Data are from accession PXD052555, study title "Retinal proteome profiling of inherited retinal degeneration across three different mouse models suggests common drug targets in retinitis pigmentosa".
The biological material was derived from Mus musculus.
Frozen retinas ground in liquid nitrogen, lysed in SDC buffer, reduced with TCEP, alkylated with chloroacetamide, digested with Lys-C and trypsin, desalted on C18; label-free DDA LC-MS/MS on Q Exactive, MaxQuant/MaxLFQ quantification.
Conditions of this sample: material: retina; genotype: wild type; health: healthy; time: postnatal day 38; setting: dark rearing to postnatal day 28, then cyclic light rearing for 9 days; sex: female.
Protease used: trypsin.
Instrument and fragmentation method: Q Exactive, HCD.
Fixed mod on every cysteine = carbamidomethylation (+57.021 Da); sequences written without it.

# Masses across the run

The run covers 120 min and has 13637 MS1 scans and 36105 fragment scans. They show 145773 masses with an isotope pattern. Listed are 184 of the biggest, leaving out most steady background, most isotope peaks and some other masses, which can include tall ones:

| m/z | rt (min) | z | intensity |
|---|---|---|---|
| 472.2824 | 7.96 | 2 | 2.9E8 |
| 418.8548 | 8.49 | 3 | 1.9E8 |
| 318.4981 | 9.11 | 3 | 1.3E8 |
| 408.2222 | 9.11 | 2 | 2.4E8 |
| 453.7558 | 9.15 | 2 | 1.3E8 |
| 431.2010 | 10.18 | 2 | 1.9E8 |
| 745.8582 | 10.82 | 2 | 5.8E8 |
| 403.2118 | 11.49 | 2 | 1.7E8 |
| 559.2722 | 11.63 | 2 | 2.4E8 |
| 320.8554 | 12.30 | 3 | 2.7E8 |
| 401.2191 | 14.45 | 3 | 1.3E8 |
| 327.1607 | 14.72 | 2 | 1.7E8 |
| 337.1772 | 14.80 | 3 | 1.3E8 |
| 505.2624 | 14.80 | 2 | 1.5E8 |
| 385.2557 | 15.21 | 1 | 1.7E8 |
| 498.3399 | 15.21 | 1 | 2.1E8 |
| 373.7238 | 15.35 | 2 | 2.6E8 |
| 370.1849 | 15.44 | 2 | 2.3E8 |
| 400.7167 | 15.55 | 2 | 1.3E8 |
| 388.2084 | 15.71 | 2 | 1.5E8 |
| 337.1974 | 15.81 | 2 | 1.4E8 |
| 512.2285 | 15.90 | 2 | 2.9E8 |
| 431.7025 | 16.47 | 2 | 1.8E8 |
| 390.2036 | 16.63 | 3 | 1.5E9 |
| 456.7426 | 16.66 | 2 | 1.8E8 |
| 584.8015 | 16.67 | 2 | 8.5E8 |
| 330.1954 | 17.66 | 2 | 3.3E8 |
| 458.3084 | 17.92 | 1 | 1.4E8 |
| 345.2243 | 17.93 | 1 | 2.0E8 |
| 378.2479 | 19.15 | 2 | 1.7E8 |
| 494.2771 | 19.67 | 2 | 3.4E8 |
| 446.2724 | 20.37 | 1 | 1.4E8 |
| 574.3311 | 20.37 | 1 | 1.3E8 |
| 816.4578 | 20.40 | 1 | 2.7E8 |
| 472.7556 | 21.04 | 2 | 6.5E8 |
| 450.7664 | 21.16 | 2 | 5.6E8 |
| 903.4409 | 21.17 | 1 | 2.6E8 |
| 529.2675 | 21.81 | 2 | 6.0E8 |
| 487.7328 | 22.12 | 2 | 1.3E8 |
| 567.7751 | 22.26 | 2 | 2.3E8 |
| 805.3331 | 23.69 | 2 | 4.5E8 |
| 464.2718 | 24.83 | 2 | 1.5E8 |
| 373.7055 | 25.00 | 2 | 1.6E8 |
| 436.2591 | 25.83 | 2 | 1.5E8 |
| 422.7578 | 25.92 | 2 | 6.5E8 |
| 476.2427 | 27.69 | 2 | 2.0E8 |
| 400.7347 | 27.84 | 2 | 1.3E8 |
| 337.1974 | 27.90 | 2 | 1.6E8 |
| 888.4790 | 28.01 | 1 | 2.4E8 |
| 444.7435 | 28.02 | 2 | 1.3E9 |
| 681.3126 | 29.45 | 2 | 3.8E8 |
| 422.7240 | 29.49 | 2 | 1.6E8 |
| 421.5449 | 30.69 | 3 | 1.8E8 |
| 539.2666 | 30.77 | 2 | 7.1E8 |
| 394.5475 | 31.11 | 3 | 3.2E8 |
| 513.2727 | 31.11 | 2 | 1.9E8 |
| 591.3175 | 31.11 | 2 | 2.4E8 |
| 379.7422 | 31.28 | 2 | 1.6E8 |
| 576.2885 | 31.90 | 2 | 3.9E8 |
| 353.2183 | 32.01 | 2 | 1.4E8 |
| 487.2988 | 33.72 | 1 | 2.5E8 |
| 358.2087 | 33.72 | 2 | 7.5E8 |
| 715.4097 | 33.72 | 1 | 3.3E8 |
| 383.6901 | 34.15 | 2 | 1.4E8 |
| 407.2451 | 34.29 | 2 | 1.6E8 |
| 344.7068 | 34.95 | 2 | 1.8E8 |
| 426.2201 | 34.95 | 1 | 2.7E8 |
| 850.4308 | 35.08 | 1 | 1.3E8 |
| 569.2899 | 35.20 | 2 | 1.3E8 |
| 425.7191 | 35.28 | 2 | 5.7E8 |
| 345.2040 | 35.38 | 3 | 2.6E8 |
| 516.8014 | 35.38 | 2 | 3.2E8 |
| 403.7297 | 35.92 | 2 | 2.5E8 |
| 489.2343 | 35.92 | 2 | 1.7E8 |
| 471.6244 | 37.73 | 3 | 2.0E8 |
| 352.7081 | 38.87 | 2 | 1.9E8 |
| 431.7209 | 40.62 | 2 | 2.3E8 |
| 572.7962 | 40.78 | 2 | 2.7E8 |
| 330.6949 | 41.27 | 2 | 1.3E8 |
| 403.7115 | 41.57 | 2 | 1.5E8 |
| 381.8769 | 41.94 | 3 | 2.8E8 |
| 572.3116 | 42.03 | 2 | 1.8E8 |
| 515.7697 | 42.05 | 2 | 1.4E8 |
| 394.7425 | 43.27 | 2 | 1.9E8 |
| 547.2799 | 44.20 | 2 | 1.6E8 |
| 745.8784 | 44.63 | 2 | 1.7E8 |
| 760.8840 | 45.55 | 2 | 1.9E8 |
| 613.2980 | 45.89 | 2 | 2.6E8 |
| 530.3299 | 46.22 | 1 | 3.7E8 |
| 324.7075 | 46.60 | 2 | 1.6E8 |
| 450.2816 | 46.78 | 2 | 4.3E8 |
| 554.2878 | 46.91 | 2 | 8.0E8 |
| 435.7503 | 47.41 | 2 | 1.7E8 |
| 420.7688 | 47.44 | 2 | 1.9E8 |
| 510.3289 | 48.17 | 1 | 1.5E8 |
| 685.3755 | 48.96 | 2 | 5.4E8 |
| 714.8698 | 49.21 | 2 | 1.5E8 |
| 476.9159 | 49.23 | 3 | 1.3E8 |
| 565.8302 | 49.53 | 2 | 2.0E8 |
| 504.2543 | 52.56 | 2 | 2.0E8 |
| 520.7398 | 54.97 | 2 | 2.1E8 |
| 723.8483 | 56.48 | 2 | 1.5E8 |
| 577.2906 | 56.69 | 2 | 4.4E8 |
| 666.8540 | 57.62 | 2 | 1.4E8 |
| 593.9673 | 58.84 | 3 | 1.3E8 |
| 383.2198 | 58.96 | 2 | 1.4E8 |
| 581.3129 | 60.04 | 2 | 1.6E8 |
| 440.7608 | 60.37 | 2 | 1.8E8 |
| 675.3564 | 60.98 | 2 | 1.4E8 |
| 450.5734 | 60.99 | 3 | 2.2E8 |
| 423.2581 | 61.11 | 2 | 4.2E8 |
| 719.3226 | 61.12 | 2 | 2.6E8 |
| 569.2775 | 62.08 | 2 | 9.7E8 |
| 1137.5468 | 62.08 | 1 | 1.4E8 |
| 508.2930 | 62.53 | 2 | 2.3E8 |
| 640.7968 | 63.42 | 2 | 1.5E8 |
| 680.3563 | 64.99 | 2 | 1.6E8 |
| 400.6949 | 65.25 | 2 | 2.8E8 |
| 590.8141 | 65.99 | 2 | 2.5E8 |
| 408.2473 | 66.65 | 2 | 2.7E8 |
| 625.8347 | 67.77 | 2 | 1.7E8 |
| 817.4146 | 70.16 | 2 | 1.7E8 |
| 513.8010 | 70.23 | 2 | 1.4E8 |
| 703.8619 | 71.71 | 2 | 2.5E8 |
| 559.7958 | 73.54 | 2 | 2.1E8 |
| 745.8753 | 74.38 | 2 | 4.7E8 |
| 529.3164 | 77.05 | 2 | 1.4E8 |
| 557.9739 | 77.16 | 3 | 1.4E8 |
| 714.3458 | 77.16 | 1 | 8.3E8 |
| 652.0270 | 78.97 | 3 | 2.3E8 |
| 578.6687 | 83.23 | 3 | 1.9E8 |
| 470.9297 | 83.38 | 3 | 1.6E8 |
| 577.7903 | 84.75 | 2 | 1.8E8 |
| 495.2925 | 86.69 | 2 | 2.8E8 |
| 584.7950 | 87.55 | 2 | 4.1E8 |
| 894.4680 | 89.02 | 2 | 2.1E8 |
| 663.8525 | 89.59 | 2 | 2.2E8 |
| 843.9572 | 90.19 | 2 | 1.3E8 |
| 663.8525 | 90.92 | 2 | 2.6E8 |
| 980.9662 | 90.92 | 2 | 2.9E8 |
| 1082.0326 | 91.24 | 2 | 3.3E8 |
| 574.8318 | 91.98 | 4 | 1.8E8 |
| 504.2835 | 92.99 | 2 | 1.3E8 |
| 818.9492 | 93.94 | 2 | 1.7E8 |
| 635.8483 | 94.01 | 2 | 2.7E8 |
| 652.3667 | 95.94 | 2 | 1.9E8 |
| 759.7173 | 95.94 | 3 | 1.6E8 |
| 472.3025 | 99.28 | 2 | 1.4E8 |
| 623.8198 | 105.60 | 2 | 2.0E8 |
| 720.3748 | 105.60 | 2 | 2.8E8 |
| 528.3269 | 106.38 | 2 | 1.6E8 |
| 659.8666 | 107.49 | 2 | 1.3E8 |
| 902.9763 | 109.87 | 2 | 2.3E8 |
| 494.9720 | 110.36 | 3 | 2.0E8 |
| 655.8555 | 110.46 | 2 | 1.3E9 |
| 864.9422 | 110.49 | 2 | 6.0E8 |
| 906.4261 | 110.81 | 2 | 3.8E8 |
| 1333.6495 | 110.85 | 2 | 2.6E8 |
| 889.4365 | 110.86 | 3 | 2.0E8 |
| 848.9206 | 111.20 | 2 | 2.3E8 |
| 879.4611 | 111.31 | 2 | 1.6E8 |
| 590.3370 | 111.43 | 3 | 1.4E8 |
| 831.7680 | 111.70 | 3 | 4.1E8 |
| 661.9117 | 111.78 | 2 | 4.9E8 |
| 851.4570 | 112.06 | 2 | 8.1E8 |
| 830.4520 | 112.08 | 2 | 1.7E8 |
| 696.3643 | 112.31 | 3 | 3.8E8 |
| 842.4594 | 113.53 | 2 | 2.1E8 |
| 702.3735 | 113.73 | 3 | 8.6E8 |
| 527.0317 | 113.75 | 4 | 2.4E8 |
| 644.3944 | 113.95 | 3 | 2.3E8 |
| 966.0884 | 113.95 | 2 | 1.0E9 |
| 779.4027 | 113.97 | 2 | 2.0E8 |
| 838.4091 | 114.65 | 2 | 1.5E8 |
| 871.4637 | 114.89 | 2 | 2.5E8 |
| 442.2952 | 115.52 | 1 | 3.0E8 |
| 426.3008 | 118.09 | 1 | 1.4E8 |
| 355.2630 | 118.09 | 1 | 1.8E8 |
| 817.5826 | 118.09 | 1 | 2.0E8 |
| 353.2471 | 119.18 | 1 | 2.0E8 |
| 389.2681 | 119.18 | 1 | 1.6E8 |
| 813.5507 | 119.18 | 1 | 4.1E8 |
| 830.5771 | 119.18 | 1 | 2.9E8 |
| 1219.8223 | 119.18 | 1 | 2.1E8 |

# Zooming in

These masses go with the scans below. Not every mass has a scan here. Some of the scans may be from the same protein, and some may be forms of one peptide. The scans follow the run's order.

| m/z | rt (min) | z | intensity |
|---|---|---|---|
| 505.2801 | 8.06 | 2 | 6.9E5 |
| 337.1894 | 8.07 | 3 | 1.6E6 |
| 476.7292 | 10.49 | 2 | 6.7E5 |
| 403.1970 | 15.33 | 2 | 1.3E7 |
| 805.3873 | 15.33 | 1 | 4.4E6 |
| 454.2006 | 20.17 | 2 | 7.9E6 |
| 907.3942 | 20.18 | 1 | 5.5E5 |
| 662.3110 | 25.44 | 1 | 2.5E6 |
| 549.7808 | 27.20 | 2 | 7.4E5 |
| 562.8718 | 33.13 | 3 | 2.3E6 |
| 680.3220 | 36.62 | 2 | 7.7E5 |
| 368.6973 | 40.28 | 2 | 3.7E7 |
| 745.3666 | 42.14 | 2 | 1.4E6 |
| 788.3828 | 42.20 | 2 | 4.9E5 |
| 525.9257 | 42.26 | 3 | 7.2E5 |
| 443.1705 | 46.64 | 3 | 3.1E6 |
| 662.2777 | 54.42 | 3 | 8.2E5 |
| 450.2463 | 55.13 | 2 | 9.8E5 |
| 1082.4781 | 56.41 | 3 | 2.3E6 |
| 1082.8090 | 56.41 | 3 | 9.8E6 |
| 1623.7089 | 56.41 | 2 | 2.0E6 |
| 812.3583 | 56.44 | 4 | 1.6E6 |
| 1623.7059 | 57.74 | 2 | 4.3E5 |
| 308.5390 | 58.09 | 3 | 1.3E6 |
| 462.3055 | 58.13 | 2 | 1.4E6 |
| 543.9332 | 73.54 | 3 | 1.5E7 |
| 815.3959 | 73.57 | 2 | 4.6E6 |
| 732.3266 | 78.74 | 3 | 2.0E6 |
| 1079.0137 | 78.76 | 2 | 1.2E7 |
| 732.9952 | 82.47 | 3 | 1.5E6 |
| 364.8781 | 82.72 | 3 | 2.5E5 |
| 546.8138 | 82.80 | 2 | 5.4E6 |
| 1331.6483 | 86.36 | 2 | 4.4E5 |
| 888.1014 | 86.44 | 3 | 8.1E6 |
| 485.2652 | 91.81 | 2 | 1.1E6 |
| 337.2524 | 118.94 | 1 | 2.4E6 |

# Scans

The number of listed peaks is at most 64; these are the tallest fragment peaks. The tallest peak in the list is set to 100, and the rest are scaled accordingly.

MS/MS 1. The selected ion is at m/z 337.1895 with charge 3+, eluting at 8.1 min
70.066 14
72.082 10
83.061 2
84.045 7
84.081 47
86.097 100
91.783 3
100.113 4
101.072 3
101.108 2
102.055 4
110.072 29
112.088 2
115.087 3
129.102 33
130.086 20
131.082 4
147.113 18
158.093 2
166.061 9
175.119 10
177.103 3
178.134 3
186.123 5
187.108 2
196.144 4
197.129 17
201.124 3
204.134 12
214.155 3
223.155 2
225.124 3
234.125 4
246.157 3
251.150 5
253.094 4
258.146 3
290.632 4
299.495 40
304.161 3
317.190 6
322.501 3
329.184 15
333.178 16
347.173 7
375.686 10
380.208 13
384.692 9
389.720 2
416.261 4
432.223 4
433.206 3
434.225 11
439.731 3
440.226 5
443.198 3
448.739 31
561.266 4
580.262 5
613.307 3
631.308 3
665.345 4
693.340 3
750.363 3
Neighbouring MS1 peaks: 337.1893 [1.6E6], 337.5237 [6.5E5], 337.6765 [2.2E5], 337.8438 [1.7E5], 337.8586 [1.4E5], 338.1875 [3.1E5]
Interpretation: IHDRGNIGK
Probability: 99%
From: Synaptic vesicle membrane protein VAT-1 homolog-like (Vat1l, Q80TB8)
Fragment ions:
mz,ion
86.10,imm L/I
84.08,imm K-17
299.50,y(8)^3
129.10,y(1)-18
448.74,y(8)^2
110.07,imm H
130.09,y(1)-17
147.11,y(1)
380.21,y(7)^2
204.13,y(2)
347.17,b(6)^2
440.23,y(8)-17^2
251.15,b(2)
186.12,y(2)-18
432.22,b(8)^2
665.35,a(6)
253.09,internal-HD
443.20,internal-DRGN
693.34,b(6)
439.73,y(8)-18^2
187.11,y(2)-17
223.16,a(2)
101.11,imm K
112.09,imm R-17

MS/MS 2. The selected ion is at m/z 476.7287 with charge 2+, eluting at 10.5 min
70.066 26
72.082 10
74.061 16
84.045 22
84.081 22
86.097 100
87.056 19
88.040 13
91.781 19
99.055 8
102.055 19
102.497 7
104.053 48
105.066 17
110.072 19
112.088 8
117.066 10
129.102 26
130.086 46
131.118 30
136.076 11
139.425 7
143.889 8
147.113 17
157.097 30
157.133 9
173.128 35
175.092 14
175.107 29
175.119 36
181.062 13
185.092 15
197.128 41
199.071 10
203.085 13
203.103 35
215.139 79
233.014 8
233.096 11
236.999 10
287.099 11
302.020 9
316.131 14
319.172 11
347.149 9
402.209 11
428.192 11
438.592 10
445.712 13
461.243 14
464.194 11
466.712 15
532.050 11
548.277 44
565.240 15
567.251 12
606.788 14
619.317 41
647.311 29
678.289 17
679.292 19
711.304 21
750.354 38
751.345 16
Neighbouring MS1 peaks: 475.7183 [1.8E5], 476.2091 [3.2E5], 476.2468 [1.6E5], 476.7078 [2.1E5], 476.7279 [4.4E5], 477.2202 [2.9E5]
Interpretation: TTMASSAQR
Probability: 99%
From: Centrin-2 (Cetn2, Q9R1K9)
Fragment ions:
mz,ion
104.05,imm M
548.28,y(5)
619.32,y(6)
750.35,y(7)
175.12,y(1)
203.10,b(2)
175.11,a(2)
84.05,imm Q-17
74.06,a(1)
185.09,b(2)-18
316.13,b(3)-18
461.24,y(4)
112.09,imm R-17

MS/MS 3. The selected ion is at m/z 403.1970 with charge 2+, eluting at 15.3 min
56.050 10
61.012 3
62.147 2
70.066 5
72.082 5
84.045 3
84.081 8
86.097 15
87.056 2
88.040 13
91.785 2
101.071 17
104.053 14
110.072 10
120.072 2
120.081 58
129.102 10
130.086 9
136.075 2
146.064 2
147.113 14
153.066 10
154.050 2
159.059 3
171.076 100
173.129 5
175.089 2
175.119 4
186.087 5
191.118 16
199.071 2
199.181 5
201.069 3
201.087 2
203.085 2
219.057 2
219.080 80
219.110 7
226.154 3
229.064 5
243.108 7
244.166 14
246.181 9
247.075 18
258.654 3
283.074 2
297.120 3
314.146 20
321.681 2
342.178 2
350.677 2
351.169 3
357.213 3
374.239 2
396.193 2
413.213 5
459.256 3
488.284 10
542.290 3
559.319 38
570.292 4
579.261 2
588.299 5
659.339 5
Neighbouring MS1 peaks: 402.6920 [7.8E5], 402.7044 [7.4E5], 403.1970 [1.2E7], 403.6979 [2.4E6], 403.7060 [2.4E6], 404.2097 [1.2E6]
Interpretation: DMANQVK
Probability: 99%
From: Parkinson disease protein 7 homolog (Park7, Q99LX0)
Fragment ions:
mz,ion
219.08,a(2)
559.32,y(5)
314.15,internal-ANQ
247.08,b(2)
101.07,imm Q
104.05,imm M
147.11,y(1)
88.04,a(1)
488.28,y(4)
129.10,y(1)-18
246.18,y(2)
130.09,y(1)-17
84.08,imm K-17
413.21,internal-ANQV
229.06,b(2)-18
72.08,imm V
357.21,y(3)-17
542.29,y(5)-17
84.05,imm Q-17
374.24,y(3)
342.18,internal-NQV
87.06,imm N

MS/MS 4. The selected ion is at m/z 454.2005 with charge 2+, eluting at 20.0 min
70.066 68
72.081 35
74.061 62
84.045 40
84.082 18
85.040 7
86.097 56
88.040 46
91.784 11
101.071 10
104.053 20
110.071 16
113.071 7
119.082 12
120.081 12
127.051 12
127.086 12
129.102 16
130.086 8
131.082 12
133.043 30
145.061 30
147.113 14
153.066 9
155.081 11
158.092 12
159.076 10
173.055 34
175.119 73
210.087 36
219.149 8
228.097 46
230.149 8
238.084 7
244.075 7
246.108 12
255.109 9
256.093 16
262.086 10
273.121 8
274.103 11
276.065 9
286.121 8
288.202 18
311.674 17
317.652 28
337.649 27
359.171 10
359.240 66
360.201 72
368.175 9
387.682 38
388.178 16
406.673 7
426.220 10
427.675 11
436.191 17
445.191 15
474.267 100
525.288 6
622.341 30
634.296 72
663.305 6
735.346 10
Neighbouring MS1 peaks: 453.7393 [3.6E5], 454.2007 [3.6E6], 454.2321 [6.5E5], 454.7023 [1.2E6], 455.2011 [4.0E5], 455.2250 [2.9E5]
Interpretation: DGTCDALR
Probability: 99%
From: Rhodopsin kinase GRK1 (Grk1, Q9WVL4)
Fragment ions:
mz,ion
474.27,y(4)
175.12,y(1)
634.30,y(5)
359.24,y(3)
74.06,imm T
86.10,imm L/I
88.04,a(1)
387.68,y(7)-18^2
173.06,b(2)
133.04,imm C(cam)
145.06,a(2)
317.65,y(5)^2
288.20,y(2)
256.09,b(3)-18
445.19,parent-18^2
131.08,internal-GT-28
158.09,y(1)-17
246.11,a(3)
274.10,b(3)
262.09,internal-TC
359.17,y(6)-18^2
735.35,y(6)
159.08,internal-GT
368.18,y(6)^2
276.07,internal-CD
244.08,internal-TC-18
Likely also present: MGPPVGGHR/2 at m/z 454.23, with b(3) 286.12, y(4) 426.22, y(5) 525.29, y(6) 622.34

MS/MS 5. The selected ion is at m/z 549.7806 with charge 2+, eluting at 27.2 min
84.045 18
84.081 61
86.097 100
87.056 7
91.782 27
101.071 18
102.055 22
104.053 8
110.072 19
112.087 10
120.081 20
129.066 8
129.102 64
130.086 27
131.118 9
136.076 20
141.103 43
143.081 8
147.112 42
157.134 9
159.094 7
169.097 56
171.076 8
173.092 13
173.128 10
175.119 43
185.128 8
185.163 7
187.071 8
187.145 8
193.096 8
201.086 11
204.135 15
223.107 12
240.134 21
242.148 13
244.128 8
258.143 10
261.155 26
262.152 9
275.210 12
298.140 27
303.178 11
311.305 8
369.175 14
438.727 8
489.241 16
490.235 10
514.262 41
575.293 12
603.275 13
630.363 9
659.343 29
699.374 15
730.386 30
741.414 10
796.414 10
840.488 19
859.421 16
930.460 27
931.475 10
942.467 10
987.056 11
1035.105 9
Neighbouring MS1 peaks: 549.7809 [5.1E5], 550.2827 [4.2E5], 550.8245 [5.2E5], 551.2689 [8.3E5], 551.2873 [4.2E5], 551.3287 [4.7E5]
Interpretation: APAEAGIGEGAR
Probability: 99%
From: Retinitis pigmentosa 1-like 1 protein (Rp1l1, Q8CGM2)
Fragment ions:
mz,ion
86.10,imm L/I
169.10,b(2)
141.10,a(2)
175.12,y(1)
514.26,y(11)^2
730.39,y(8)
659.34,y(7)
298.14,internal-PAE
930.46,y(10)
102.06,imm E
240.13,b(3)
84.05,imm E-18
489.24,y(5)
859.42,y(9)
369.18,b(4)
242.15,internal-AGI
303.18,y(3)
112.09,imm R-17

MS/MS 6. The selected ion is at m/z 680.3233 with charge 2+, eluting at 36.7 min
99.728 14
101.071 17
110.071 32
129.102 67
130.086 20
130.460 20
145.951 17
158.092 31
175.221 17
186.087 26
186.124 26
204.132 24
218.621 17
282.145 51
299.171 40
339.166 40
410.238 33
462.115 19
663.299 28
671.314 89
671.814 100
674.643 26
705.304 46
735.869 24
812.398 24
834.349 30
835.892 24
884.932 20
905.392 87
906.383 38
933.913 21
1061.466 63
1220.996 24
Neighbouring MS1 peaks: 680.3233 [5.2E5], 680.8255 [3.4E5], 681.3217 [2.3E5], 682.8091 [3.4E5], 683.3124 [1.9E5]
Interpretation: QGLGVAEGEEGEGK
Probability: 90%
From: Retinitis pigmentosa 1-like 1 protein (Rp1l1, Q8CGM2)
Fragment ions:
mz,ion
671.81,parent-17^2
671.31,parent-18^2
905.39,y(9)
129.10,y(1)-18
1061.47,y(11)
282.15,b(3)-17
705.30,y(7)
299.17,b(3)
339.17,b(4)-17
158.09,a(2)
834.35,y(8)
186.09,b(2)
186.12,y(2)-18
204.13,y(2)
130.09,y(1)-17
101.07,a(1)

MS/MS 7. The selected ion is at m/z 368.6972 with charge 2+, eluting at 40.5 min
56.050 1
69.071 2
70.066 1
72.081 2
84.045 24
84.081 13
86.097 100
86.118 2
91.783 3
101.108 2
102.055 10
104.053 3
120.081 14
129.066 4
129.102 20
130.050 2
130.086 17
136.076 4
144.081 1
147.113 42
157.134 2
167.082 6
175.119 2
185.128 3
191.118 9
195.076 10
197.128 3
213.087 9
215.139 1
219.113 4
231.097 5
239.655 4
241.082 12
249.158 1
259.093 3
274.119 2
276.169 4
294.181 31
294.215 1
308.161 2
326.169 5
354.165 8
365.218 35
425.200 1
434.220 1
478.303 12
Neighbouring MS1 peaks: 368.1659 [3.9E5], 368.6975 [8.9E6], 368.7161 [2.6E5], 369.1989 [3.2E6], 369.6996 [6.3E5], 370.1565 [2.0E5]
Interpretation: no peptide assigned

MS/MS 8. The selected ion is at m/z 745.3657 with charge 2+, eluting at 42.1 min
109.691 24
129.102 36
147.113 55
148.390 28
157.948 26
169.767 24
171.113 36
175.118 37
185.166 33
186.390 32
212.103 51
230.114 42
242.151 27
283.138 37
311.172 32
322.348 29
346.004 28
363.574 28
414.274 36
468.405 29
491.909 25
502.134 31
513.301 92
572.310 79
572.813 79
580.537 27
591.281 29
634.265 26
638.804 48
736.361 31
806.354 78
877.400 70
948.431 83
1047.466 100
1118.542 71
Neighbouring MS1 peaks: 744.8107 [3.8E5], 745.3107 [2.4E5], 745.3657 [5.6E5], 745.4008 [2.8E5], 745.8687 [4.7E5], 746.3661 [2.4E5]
Interpretation: AASAAGLAAGSAEETGR
Probability: 90%
From: LanC-like protein 2 (Lancl2, Q9JJK2)
Fragment ions:
mz,ion
948.43,y(10)
806.35,y(8)
1118.54,y(12)
877.40,y(9)
212.10,b(3)-18
230.11,b(3)
175.12,y(1)
283.14,b(4)-18
736.36,parent-18^2
591.28,y(5)
242.15,internal-AGL

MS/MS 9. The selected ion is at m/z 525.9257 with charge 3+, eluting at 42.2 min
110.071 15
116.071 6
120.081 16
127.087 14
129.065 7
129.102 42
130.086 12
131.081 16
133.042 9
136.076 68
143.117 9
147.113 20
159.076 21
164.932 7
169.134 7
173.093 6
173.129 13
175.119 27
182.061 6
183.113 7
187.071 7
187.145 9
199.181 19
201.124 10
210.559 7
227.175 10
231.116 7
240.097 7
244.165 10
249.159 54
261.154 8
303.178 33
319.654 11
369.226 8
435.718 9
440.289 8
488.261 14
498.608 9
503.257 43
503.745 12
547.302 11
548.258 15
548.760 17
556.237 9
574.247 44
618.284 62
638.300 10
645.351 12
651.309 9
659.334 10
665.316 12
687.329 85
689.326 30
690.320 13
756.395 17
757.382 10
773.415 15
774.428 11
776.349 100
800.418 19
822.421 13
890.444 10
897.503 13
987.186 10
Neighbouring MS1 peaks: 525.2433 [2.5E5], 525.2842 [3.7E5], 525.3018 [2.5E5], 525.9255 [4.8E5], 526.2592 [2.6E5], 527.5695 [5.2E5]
Interpretation: KADGSDLISADAEQR
Probability: 99%
From: PEX5-related protein (Pex5l, Q8C437)
Fragment ions:
mz,ion
776.35,y(7)
687.33,b(7)
618.28,y(5)
574.25,b(6)
503.26,y(4)
303.18,y(2)
689.33,y(6)
175.12,y(1)
800.42,b(8)
659.33,a(7)
556.24,b(6)-18
435.72,b(9)-17^2
183.11,b(2)-17

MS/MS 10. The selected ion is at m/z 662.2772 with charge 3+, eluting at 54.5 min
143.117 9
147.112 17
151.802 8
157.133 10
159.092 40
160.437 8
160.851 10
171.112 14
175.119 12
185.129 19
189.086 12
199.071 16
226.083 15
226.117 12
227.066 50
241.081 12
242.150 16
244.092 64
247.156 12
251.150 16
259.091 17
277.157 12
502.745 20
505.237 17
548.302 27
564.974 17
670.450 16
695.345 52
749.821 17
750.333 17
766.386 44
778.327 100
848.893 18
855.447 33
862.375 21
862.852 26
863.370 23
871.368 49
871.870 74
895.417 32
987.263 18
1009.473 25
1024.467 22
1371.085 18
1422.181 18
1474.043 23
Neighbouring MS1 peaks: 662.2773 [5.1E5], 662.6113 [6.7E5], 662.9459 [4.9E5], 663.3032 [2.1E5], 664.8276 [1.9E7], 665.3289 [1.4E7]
Interpretation: DQWGSEEEEEAGGYRDK
Probability: 99%
From: Cdc42 effector protein 4 (Cdc42ep4, Q9JM96)
Fragment ions:
mz,ion
778.33,y(14)^2
871.87,y(15)^2 iso1
244.09,b(2)
695.35,y(6)
227.07,b(2)-17
871.37,y(15)^2
766.39,y(7)
159.09,imm W
895.42,y(8)
862.85,y(15)-17^2
1024.47,y(9)
862.38,y(15)-18^2
259.09,internal-EE
749.82,y(13)^2
147.11,y(1)
226.08,b(2)-18
241.08,internal-EE-18

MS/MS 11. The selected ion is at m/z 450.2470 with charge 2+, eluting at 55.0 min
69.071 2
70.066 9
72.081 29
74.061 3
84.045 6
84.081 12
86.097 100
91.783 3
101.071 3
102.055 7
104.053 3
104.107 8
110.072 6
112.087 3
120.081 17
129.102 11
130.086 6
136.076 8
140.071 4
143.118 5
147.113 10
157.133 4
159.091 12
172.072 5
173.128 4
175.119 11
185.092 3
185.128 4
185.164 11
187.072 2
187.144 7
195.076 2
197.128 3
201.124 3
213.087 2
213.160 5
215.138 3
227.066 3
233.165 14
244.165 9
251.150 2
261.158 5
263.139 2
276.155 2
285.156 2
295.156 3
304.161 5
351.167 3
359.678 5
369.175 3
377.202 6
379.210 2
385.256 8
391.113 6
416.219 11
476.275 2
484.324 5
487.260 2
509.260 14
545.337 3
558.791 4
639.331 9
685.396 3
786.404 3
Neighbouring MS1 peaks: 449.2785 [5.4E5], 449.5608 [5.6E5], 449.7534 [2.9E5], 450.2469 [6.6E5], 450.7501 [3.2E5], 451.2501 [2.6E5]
Interpretation: IFYVTEK
Probability: 99%
From: Cytoplasmic phosphatidylinositol transfer protein 1 (Pitpnc1, Q8K4R4)
Fragment ions:
mz,ion
86.10,imm L/I
72.08,imm V
120.08,imm F
233.17,a(2)
84.08,imm K-17
129.10,y(1)-18
147.11,y(1)
639.33,y(5)
136.08,imm Y
102.06,imm E
130.09,y(1)-17
377.20,y(3)
84.05,imm E-18
261.16,b(2)
173.13,internal-VT-28
786.40,y(6)
74.06,imm T
201.12,internal-VT
476.28,y(4)
263.14,internal-YV
276.16,y(2)

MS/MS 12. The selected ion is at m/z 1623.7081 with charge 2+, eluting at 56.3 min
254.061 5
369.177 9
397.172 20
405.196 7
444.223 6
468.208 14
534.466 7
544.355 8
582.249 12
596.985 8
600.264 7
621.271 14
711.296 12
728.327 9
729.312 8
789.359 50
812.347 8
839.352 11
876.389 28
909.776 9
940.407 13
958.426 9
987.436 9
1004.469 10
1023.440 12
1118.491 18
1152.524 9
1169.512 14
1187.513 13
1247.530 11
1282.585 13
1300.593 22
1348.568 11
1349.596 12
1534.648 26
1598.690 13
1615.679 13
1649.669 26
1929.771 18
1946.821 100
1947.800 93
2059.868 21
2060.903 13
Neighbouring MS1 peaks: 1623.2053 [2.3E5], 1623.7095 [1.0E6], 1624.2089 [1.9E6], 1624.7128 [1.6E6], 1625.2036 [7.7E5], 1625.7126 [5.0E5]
Interpretation: QADVADQQTTELPAEN[Deamidated]GETENQSPASEEEK
Probability: 90%
From: Non-histone chromosomal protein HMG-14 (Hmgn1, P18608)
Fragment ions:
mz,ion
1946.82,y(18)
789.36,y(7)
876.39,y(8)
1534.65,y(14)
1649.67,y(15)
1300.59,b(12)
2059.87,y(19)
397.17,b(4)-17
1118.49,y(10)
1929.77,y(18)-17
1169.51,b(11)-18
468.21,b(5)-17
621.27,y(5)
1282.59,b(12)-18
1187.51,b(11)
940.41,b(9)-17
711.30,b(7)-17
582.25,b(6)-18
1247.53,y(11)
839.35,b(8)-17
1348.57,y(12)
987.44,y(9)-17
728.33,b(7)
405.20,y(3)
600.26,b(6)

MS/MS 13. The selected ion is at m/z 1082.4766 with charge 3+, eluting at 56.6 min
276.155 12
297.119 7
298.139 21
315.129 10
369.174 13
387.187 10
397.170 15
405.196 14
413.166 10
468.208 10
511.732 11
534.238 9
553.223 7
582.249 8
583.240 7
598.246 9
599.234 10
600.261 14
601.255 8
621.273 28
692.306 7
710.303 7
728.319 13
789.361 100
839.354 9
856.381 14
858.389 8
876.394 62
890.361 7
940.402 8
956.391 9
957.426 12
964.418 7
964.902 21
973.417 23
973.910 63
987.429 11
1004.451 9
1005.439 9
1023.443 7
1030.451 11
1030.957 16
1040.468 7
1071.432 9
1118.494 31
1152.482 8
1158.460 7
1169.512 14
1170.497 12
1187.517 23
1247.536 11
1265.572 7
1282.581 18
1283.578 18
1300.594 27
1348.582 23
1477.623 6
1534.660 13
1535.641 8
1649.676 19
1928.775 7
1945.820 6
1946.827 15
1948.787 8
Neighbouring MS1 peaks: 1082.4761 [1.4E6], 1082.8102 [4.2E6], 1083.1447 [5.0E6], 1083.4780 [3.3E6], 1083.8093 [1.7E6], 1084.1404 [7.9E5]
Against scan 12, the neutral mass is about 0.99 Da lighter. Recurring here: scan 12's y(3), y(5), y(7), y(8), y(10), y(11), y(12) and y(14). Moved by the same mass: that scan's y(18) to 1945.82.
Interpretation: QADVADQQTTELPAENGETENQSPASEEEK
Probability: 99%
From: Non-histone chromosomal protein HMG-14 (Hmgn1, P18608)
Fragment ions:
mz,ion
789.36,y(7)
876.39,y(8)
1118.49,y(10)
621.27,y(5)
1300.59,b(12)
1348.58,y(12)
1187.52,b(11)
973.42,y(18)^2
964.90,y(18)-17^2
298.14,internal-PAE
1283.58,b(12)-17
1282.58,b(12)-18
1946.83,y(18) iso1
397.17,b(4)-17
405.20,y(3)
600.26,b(6)
1169.51,b(11)-18
856.38,b(8)
728.32,b(7)
1534.66,y(14)
1170.50,b(11)-17
276.16,y(2)
957.43,b(9)
1247.54,y(11)
987.43,y(9)-17
387.19,y(3)-18
315.13,b(3)
468.21,b(5)-17
1004.45,y(9)
534.24,y(4)
839.35,b(8)-17
598.25,internal-PAENGE
582.25,b(6)-18
940.40,b(9)-17
858.39,y(8)-18
1040.47,b(10)-18
964.42,y(18)-18^2
710.30,b(7)-18
692.31,y(6)
297.12,b(3)-18
583.24,b(6)-17
1945.82,y(18)
1477.62,y(13)

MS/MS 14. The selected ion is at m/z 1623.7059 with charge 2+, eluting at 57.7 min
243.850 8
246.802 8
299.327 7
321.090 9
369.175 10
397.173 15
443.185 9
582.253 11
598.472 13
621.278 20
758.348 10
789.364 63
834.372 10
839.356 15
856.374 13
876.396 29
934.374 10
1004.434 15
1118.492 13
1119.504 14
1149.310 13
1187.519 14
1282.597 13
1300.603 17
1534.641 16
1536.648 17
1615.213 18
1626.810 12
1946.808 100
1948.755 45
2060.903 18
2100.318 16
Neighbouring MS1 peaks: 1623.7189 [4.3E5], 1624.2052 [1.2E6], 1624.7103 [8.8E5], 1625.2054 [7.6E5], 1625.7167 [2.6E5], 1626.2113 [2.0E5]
Same precursor as scan 12. The peaks in common include that scan's b(11), b(12), y(5), y(7), y(8), y(10), y(14) and y(18).
Interpretation: QADVADQQTTELPAEN[Deamidated]GETENQSPASEEEK
Probability: 90%
From: Non-histone chromosomal protein HMG-14 (Hmgn1, P18608)
Fragment ions:
mz,ion
1946.81,y(18)
789.36,y(7)
876.40,y(8)
621.28,y(5)
1615.21,parent-17^2
1300.60,b(12)
1534.64,y(14)
839.36,b(8)-17
1004.43,y(9)
397.17,b(4)-17
1187.52,b(11)
1119.50,y(10) iso1
1282.60,b(12)-18
856.37,b(8)
1118.49,y(10)
582.25,b(6)-18
443.19,internal-ADQQ

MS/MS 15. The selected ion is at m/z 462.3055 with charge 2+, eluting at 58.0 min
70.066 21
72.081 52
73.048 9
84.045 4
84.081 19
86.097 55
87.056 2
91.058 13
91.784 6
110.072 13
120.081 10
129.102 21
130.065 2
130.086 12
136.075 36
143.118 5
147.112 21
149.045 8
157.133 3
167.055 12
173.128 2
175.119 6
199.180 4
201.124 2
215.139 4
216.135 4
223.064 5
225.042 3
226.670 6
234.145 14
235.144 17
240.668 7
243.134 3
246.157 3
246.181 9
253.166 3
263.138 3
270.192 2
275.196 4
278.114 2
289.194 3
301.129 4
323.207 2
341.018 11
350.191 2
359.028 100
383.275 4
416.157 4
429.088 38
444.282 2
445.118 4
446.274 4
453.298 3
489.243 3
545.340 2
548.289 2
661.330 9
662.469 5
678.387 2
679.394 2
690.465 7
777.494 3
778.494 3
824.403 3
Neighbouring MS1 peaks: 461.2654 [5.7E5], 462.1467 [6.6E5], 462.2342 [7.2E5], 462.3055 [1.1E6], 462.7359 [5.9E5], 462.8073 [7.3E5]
Interpretation: LRLPPLSK
Probability: 99%
From: Rhodopsin kinase GRK1 (Grk1, Q9WVL4)
Fragment ions:
mz,ion
86.10,imm L/I
129.10,y(1)-18
147.11,y(1)
70.07,imm P
84.08,imm K-17
234.15,y(2)
130.09,y(1)-17
240.67,b(4)^2
690.47,b(6)
662.47,a(6)
383.28,b(3)
216.14,y(2)-18
253.17,b(2)-17
289.19,b(5)^2
777.49,b(7)
453.30,parent-18^2
270.19,b(2)
444.28,y(4)

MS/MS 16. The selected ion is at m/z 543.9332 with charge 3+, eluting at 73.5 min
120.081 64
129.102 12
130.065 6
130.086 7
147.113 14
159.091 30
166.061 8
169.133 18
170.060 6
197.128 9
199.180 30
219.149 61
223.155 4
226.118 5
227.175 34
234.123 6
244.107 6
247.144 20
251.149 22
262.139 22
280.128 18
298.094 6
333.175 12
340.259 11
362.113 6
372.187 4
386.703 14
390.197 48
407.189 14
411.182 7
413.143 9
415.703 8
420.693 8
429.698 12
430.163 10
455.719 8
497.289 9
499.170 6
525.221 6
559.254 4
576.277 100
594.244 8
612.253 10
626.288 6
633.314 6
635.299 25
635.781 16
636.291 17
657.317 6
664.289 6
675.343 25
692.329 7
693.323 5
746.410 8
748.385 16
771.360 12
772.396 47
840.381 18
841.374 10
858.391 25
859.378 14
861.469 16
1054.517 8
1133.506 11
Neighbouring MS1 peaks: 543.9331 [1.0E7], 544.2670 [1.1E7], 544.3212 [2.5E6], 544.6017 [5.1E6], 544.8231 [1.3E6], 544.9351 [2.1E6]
Interpretation: FVIHCNSPVWGADK
Probability: 99%
From: Core histone macro-H2A.1 (Macroh2a1, Q9QZQ8)
Fragment ions:
mz,ion
576.28,y(5)
120.08,imm F
219.15,a(2)
390.20,y(4)
772.40,y(7)
159.09,imm W
858.39,b(7)
675.34,y(6)
262.14,y(2)
251.15,internal-IH
247.14,b(2)
169.13,internal-PV-28
840.38,b(7)-18
280.13,y(5)-17^2
635.78,y(11)^2
386.70,y(7)^2
147.11,y(1)
333.18,y(3)
429.70,b(7)^2
129.10,y(1)-18
771.36,b(6)
1133.51,y(10)
841.37,b(7)-17
197.13,internal-PV
497.29,b(4)
1054.52,b(9)
420.69,b(7)-18^2
130.09,y(1)-17
692.33,y(12)^2
411.18,internal-IHC
525.22,internal-IHCN
499.17,internal-HCNS
626.29,internal-PVWGAD
298.09,internal-HC
244.11,internal-WG
657.32,b(5)
362.11,internal-CNS
223.16,internal-IH-28
372.19,y(4)-18
559.25,y(5)-17

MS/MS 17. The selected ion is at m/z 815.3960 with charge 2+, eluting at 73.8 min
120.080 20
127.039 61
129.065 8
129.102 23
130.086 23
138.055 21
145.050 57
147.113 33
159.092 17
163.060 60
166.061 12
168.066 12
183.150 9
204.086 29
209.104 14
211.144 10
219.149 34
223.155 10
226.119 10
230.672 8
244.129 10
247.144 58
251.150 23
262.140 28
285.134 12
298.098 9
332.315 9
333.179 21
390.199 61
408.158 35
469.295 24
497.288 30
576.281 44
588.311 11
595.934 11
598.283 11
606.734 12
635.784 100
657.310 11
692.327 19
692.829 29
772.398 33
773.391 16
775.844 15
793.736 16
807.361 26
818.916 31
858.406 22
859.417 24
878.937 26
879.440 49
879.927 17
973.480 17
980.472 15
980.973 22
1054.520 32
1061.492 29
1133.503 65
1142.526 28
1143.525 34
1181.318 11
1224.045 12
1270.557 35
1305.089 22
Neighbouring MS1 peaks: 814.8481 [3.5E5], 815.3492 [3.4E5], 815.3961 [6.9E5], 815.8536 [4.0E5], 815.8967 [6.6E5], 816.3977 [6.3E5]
The same neutral mass as scan 16, at another charge and at about the same time. Shared peaks include that scan's y(2), y(3), y(4), y(5), y(7), y(10), y(11)^2 and y(12)^2.
Interpretation: FVIHCNSPVWGADK
Probability: 99%
From: Core histone macro-H2A.1 (Macroh2a1, Q9QZQ8)
Fragment ions:
mz,ion
635.78,y(11)^2
1133.50,y(10)
390.20,y(4)
247.14,b(2)
576.28,y(5)
1270.56,y(11)
219.15,a(2)
147.11,y(1)
772.40,y(7)
1054.52,b(9)
497.29,b(4)
692.83,y(12)^2 iso1
262.14,y(2)
859.42,y(8)
469.30,a(4)
130.09,y(1)-17
129.10,y(1)-18
251.15,internal-IH
858.41,b(7)
333.18,y(3)
120.08,imm F
692.33,y(12)^2
973.48,y(9)
159.09,imm W
657.31,b(5)
223.16,internal-IH-28
244.13,y(2)-18
298.10,internal-HC
129.07,internal-GA

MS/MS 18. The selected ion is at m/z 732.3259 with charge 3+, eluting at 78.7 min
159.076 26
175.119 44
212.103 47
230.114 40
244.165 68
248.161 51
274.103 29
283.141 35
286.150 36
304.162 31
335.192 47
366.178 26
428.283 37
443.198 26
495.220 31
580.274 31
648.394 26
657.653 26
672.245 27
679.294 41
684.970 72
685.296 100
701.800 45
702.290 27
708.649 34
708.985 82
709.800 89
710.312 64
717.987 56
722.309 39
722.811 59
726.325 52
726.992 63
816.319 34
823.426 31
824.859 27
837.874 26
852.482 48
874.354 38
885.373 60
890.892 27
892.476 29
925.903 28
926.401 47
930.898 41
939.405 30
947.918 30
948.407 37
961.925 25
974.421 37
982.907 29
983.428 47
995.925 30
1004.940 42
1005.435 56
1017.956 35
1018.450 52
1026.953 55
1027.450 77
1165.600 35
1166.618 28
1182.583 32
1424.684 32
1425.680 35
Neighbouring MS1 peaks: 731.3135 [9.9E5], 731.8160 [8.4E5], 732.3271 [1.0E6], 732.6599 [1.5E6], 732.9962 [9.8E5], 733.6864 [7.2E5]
Interpretation: AASADSTTEGTPTDGFTVLSTK, carrying a calcium ion in place of two protons (+37.947 Da) at an undetermined site
Probability: 40%
From: Core histone macro-H2A.1 (Macroh2a1, Q9QZQ8), if the peptide is right
Fragment ions:
mz,ion
708.99,y(21)^3 iso1
1027.45,y(20)^2 iso1
684.97,y(20)^3
1026.95,y(20)^2
726.33,parent-18^3
1018.45,y(20)-17^2
248.16,y(2)
852.48,y(8)
212.10,b(3)-18
983.43,y(19)^2
335.19,y(3)
230.11,b(3)
974.42,y(19)-18^2
283.14,b(4)-18
1165.60,y(11)
1017.96,y(20)-18^2
708.65,y(21)^3
947.92,y(18)^2
939.41,y(18)-17^2
274.10,internal-TDG
648.39,y(6)

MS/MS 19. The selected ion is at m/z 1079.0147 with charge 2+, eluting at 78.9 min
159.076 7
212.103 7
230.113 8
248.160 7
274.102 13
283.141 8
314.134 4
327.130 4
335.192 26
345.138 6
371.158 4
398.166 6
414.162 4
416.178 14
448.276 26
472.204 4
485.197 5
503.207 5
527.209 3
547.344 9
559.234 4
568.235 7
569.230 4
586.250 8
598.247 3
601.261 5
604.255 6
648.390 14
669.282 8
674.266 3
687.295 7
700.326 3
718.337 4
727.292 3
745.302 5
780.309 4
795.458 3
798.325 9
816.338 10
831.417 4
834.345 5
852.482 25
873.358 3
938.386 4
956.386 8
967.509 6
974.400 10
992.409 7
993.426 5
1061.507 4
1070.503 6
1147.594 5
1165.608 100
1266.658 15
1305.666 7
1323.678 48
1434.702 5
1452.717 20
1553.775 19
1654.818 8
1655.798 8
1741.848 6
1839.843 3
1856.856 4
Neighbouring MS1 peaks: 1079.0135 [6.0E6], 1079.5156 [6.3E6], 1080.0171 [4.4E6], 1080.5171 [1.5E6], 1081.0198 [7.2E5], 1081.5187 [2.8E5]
Interpretation: AASADSTTEGTPTDGFTVLSTK
Probability: 99%
From: Core histone macro-H2A.1 (Macroh2a1, Q9QZQ8)
Fragment ions:
mz,ion
1165.61,y(11)
1323.68,y(13)
335.19,y(3)
448.28,y(4)
852.48,y(8)
1452.72,y(14)
1553.78,y(15)
1266.66,y(12)
416.18,b(5)
648.39,y(6)
274.10,internal-SAD
974.40,b(11)-18
816.34,b(9)-18
547.34,y(5)
1654.82,y(16)
230.11,b(3)
283.14,b(4)-18
586.25,b(7)-18
212.10,b(3)-18
248.16,y(2)
687.30,b(8)-18
159.08,internal-AS
992.41,b(11)
1305.67,y(13)-18
967.51,y(9)
345.14,internal-ASAD
398.17,b(5)-18
1741.85,y(17)
604.26,b(7)
1070.50,parent-17^2
485.20,b(6)-18
503.21,b(6)
1147.59,y(11)-18
1434.70,y(14)-18
834.35,b(9)
314.13,internal-PTD
371.16,internal-PTDG
1856.86,y(18)
873.36,b(10)-18
1839.84,y(18)-17
795.46,y(7)

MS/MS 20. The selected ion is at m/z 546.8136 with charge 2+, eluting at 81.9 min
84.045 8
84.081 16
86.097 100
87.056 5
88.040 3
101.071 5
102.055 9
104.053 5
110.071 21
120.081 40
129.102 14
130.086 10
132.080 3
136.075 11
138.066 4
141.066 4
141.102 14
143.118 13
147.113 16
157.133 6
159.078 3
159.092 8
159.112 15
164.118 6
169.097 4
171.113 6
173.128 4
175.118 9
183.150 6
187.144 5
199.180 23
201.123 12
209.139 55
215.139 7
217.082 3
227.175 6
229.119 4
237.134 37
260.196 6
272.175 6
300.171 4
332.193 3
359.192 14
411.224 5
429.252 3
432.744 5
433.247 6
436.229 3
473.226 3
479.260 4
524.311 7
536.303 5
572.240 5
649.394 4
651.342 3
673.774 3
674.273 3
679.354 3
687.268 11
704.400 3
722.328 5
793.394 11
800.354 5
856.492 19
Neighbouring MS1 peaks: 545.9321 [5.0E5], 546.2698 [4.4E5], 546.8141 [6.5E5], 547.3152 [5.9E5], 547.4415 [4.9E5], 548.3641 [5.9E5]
Interpretation: HVPALELWK
Probability: 90%
From: Rhodopsin kinase GRK1 (Grk1, Q9WVL4)
Fragment ions:
mz,ion
86.10,imm L/I
209.14,a(2)
237.13,b(2)
110.07,imm H
856.49,y(7)
147.11,y(1)
84.08,imm K-17
129.10,y(1)-18
130.09,y(1)-17
102.06,imm E
159.09,imm W
84.05,imm E-18
524.31,internal-PALEL
411.22,internal-PALE
429.25,y(3)-17

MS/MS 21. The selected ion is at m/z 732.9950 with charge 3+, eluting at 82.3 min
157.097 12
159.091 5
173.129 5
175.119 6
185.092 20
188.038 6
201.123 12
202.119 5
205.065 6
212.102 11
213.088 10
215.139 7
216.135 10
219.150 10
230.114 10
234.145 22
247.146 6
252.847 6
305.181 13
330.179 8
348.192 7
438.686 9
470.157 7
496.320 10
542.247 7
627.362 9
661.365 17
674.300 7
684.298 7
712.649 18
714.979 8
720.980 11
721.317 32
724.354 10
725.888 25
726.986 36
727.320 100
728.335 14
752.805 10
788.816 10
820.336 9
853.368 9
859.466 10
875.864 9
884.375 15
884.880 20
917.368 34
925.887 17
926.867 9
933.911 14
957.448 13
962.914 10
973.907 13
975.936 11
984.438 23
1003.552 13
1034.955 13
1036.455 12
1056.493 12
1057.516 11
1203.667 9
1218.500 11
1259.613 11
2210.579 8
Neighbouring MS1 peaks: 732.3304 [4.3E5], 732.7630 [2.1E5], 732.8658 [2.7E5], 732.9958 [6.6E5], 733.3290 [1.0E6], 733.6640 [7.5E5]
Interpretation: QTTVSNSQQAYQEAFEISK plus a calcium ion in place of two protons (+37.947 Da), site not determined
Probability: 40%
From: 14-3-3 protein beta/alpha (Ywhab, Q9CQV8), if the peptide is right
Fragment ions:
mz,ion
727.32,parent-17^3
726.99,parent-18^3
984.44,y(17)^2
234.15,y(2)
884.88,y(15)^2 iso1
884.38,y(15)^2
933.91,y(16)^2
1034.96,y(18)^2
975.94,y(17)-17^2
212.10,b(2)-18
216.14,y(2)-18
213.09,b(2)-17
230.11,b(2)
875.86,y(15)-17^2
202.12,a(2)

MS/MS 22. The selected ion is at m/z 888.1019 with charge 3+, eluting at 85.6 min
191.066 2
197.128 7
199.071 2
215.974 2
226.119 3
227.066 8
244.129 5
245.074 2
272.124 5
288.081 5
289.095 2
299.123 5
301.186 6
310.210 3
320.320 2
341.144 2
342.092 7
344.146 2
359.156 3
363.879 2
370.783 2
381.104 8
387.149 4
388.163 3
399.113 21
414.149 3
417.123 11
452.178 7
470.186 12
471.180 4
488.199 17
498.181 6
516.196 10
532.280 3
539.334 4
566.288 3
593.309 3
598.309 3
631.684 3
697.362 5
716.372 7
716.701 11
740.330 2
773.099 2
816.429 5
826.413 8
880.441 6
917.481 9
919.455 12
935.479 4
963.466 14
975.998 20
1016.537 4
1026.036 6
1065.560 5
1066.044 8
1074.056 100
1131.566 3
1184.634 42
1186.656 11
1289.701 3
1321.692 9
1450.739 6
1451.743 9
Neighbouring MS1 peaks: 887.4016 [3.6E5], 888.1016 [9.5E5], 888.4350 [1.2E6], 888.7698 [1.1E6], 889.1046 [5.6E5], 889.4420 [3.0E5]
Interpretation: EDDGVPVICQVEHPAVTGNLQTQR
Probability: 99%
From: Cell adhesion molecule 1 (Cadm1, Q8R5M8)
Fragment ions:
mz,ion
1074.06,y(19)^2
1184.63,y(11)
399.11,b(4)-18
976.00,y(17)^2
488.20,a(5)
919.46,y(16)^2
417.12,b(4)
516.20,b(5)
1321.69,y(12)
1451.74,y(13) iso1
917.48,y(8)
227.07,b(2)-18
342.09,b(3)-18
197.13,internal-VP
1450.74,y(13)
498.18,b(5)-18
816.43,y(7)
1065.56,y(19)-17^2
272.12,internal-DGV
288.08,internal-DDG
1016.54,y(9)
387.15,internal-DDGV
310.21,internal-PVI
388.16,internal-CQV
532.28,y(4)
289.10,internal-CQ
245.07,b(2)

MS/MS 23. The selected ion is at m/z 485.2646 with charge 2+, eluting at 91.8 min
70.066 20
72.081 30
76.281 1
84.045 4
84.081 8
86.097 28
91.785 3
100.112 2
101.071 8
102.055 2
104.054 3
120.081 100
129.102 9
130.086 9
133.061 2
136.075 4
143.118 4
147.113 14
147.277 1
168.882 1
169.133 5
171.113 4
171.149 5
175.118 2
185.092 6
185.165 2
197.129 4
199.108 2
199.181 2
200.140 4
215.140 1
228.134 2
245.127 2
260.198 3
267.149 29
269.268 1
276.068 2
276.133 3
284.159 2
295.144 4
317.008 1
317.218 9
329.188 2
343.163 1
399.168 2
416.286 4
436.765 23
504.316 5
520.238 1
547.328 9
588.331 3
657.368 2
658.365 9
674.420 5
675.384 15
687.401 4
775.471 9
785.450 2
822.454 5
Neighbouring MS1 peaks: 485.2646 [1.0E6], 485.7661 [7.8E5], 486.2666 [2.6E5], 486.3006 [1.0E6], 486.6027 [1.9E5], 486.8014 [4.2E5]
Interpretation: FFQMVGLK
Probability: 99%
From: Parvalbumin alpha (Pvalb, P32848)
Fragment ions:
mz,ion
120.08,imm F
72.08,imm V
267.15,a(2)
86.10,imm L/I
675.38,y(6)
147.11,y(1)
129.10,y(1)-18
658.37,y(6)-17
547.33,y(5)
317.22,y(3)
130.09,y(1)-17
101.07,imm Q
84.08,imm K-17
822.45,y(7)
84.05,imm Q-17
143.12,internal-GL-28
171.11,internal-GL
416.29,y(4)
295.14,b(2)
276.13,internal-FQ
104.05,imm M
260.20,y(2)

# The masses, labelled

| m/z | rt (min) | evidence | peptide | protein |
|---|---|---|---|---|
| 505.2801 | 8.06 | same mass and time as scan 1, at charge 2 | IHDRGNIGK | Vat1l |
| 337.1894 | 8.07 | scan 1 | IHDRGNIGK | Vat1l |
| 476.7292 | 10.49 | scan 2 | TTMASSAQR | Cetn2 |
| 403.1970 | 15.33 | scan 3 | DMANQVK | Park7 |
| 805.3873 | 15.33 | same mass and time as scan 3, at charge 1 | DMANQVK | Park7 |
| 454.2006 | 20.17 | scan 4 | DGTCDALR | Grk1 |
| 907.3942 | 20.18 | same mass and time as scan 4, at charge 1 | DGTCDALR | Grk1 |
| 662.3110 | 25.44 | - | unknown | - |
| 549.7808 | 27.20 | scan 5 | APAEAGIGEGAR | Rp1l1 |
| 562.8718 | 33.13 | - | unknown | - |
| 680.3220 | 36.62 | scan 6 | QGLGVAEGEEGEGK | Rp1l1 |
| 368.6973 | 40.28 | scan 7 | unknown | - |
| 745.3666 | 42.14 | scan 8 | AASAAGLAAGSAEETGR | Lancl2 |
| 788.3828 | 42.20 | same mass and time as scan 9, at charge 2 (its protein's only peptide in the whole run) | KADGSDLISADAEQR | Pex5l (rests on one peptide) |
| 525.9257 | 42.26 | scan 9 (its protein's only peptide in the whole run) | KADGSDLISADAEQR | Pex5l (rests on one peptide) |
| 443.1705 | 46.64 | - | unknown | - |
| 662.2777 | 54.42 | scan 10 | DQWGSEEEEEAGGYRDK | Cdc42ep4 |
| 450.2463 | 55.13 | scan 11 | IFYVTEK | Pitpnc1 |
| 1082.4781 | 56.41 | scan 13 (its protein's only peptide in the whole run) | QADVADQQTTELPAENGETENQSPASEEEK | Hmgn1 (rests on one peptide) |
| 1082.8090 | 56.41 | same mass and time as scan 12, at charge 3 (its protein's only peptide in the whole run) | QADVADQQTTELPAEN[Deamidated]GETENQSPASEEEK | Hmgn1 (rests on one peptide) |
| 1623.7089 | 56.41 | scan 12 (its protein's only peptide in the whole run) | QADVADQQTTELPAEN[Deamidated]GETENQSPASEEEK | Hmgn1 (rests on one peptide) |
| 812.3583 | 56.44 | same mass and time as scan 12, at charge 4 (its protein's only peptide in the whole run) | QADVADQQTTELPAEN[Deamidated]GETENQSPASEEEK | Hmgn1 (rests on one peptide) |
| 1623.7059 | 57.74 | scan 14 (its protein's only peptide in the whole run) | QADVADQQTTELPAEN[Deamidated]GETENQSPASEEEK | Hmgn1 (rests on one peptide) |
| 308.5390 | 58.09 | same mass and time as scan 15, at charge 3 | LRLPPLSK | Grk1 |
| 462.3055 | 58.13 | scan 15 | LRLPPLSK | Grk1 |
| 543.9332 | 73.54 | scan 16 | FVIHCNSPVWGADK | Macroh2a1 |
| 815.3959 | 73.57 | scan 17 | FVIHCNSPVWGADK | Macroh2a1 |
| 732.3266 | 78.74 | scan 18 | AASADSTTEGTPTDGFTVLSTK with a calcium ion in place of two protons (+37.947 Da) (unlocalised) (only a guess) | Macroh2a1, if the peptide is right |
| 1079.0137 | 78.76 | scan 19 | AASADSTTEGTPTDGFTVLSTK | Macroh2a1 |
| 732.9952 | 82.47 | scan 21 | QTTVSNSQQAYQEAFEISK and a calcium ion in place of two protons (+37.947 Da), position not fixed by the fragments (only a guess) | Ywhab, if the peptide is right |
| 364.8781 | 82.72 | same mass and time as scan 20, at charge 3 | HVPALELWK | Grk1 |
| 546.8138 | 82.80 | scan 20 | HVPALELWK | Grk1 |
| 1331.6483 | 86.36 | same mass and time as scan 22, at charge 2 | EDDGVPVICQVEHPAVTGNLQTQR | Cadm1 |
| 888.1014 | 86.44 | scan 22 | EDDGVPVICQVEHPAVTGNLQTQR | Cadm1 |
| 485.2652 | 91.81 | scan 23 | FFQMVGLK | Pvalb |
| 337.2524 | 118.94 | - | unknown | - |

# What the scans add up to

- Scans 4, 15 and 20: 3 peptides of Rhodopsin kinase GRK1 (Grk1, Q9WVL4). These scans cover residues 39-46, 82-90 and 443-450 of its 564 residues.
- Scans 5 and 6: 2 peptides of Retinitis pigmentosa 1-like 1 protein (Rp1l1, Q8CGM2). These scans cover residues 1022-1033 and 1606-1619 of its 1859 residues.
- Scans 16, 17 and 19: 2 peptides of Core histone macro-H2A.1 (Macroh2a1, Q9QZQ8). These scans cover residues 168-189 and 269-282 of its 369 residues. Scan 18 may belong here too.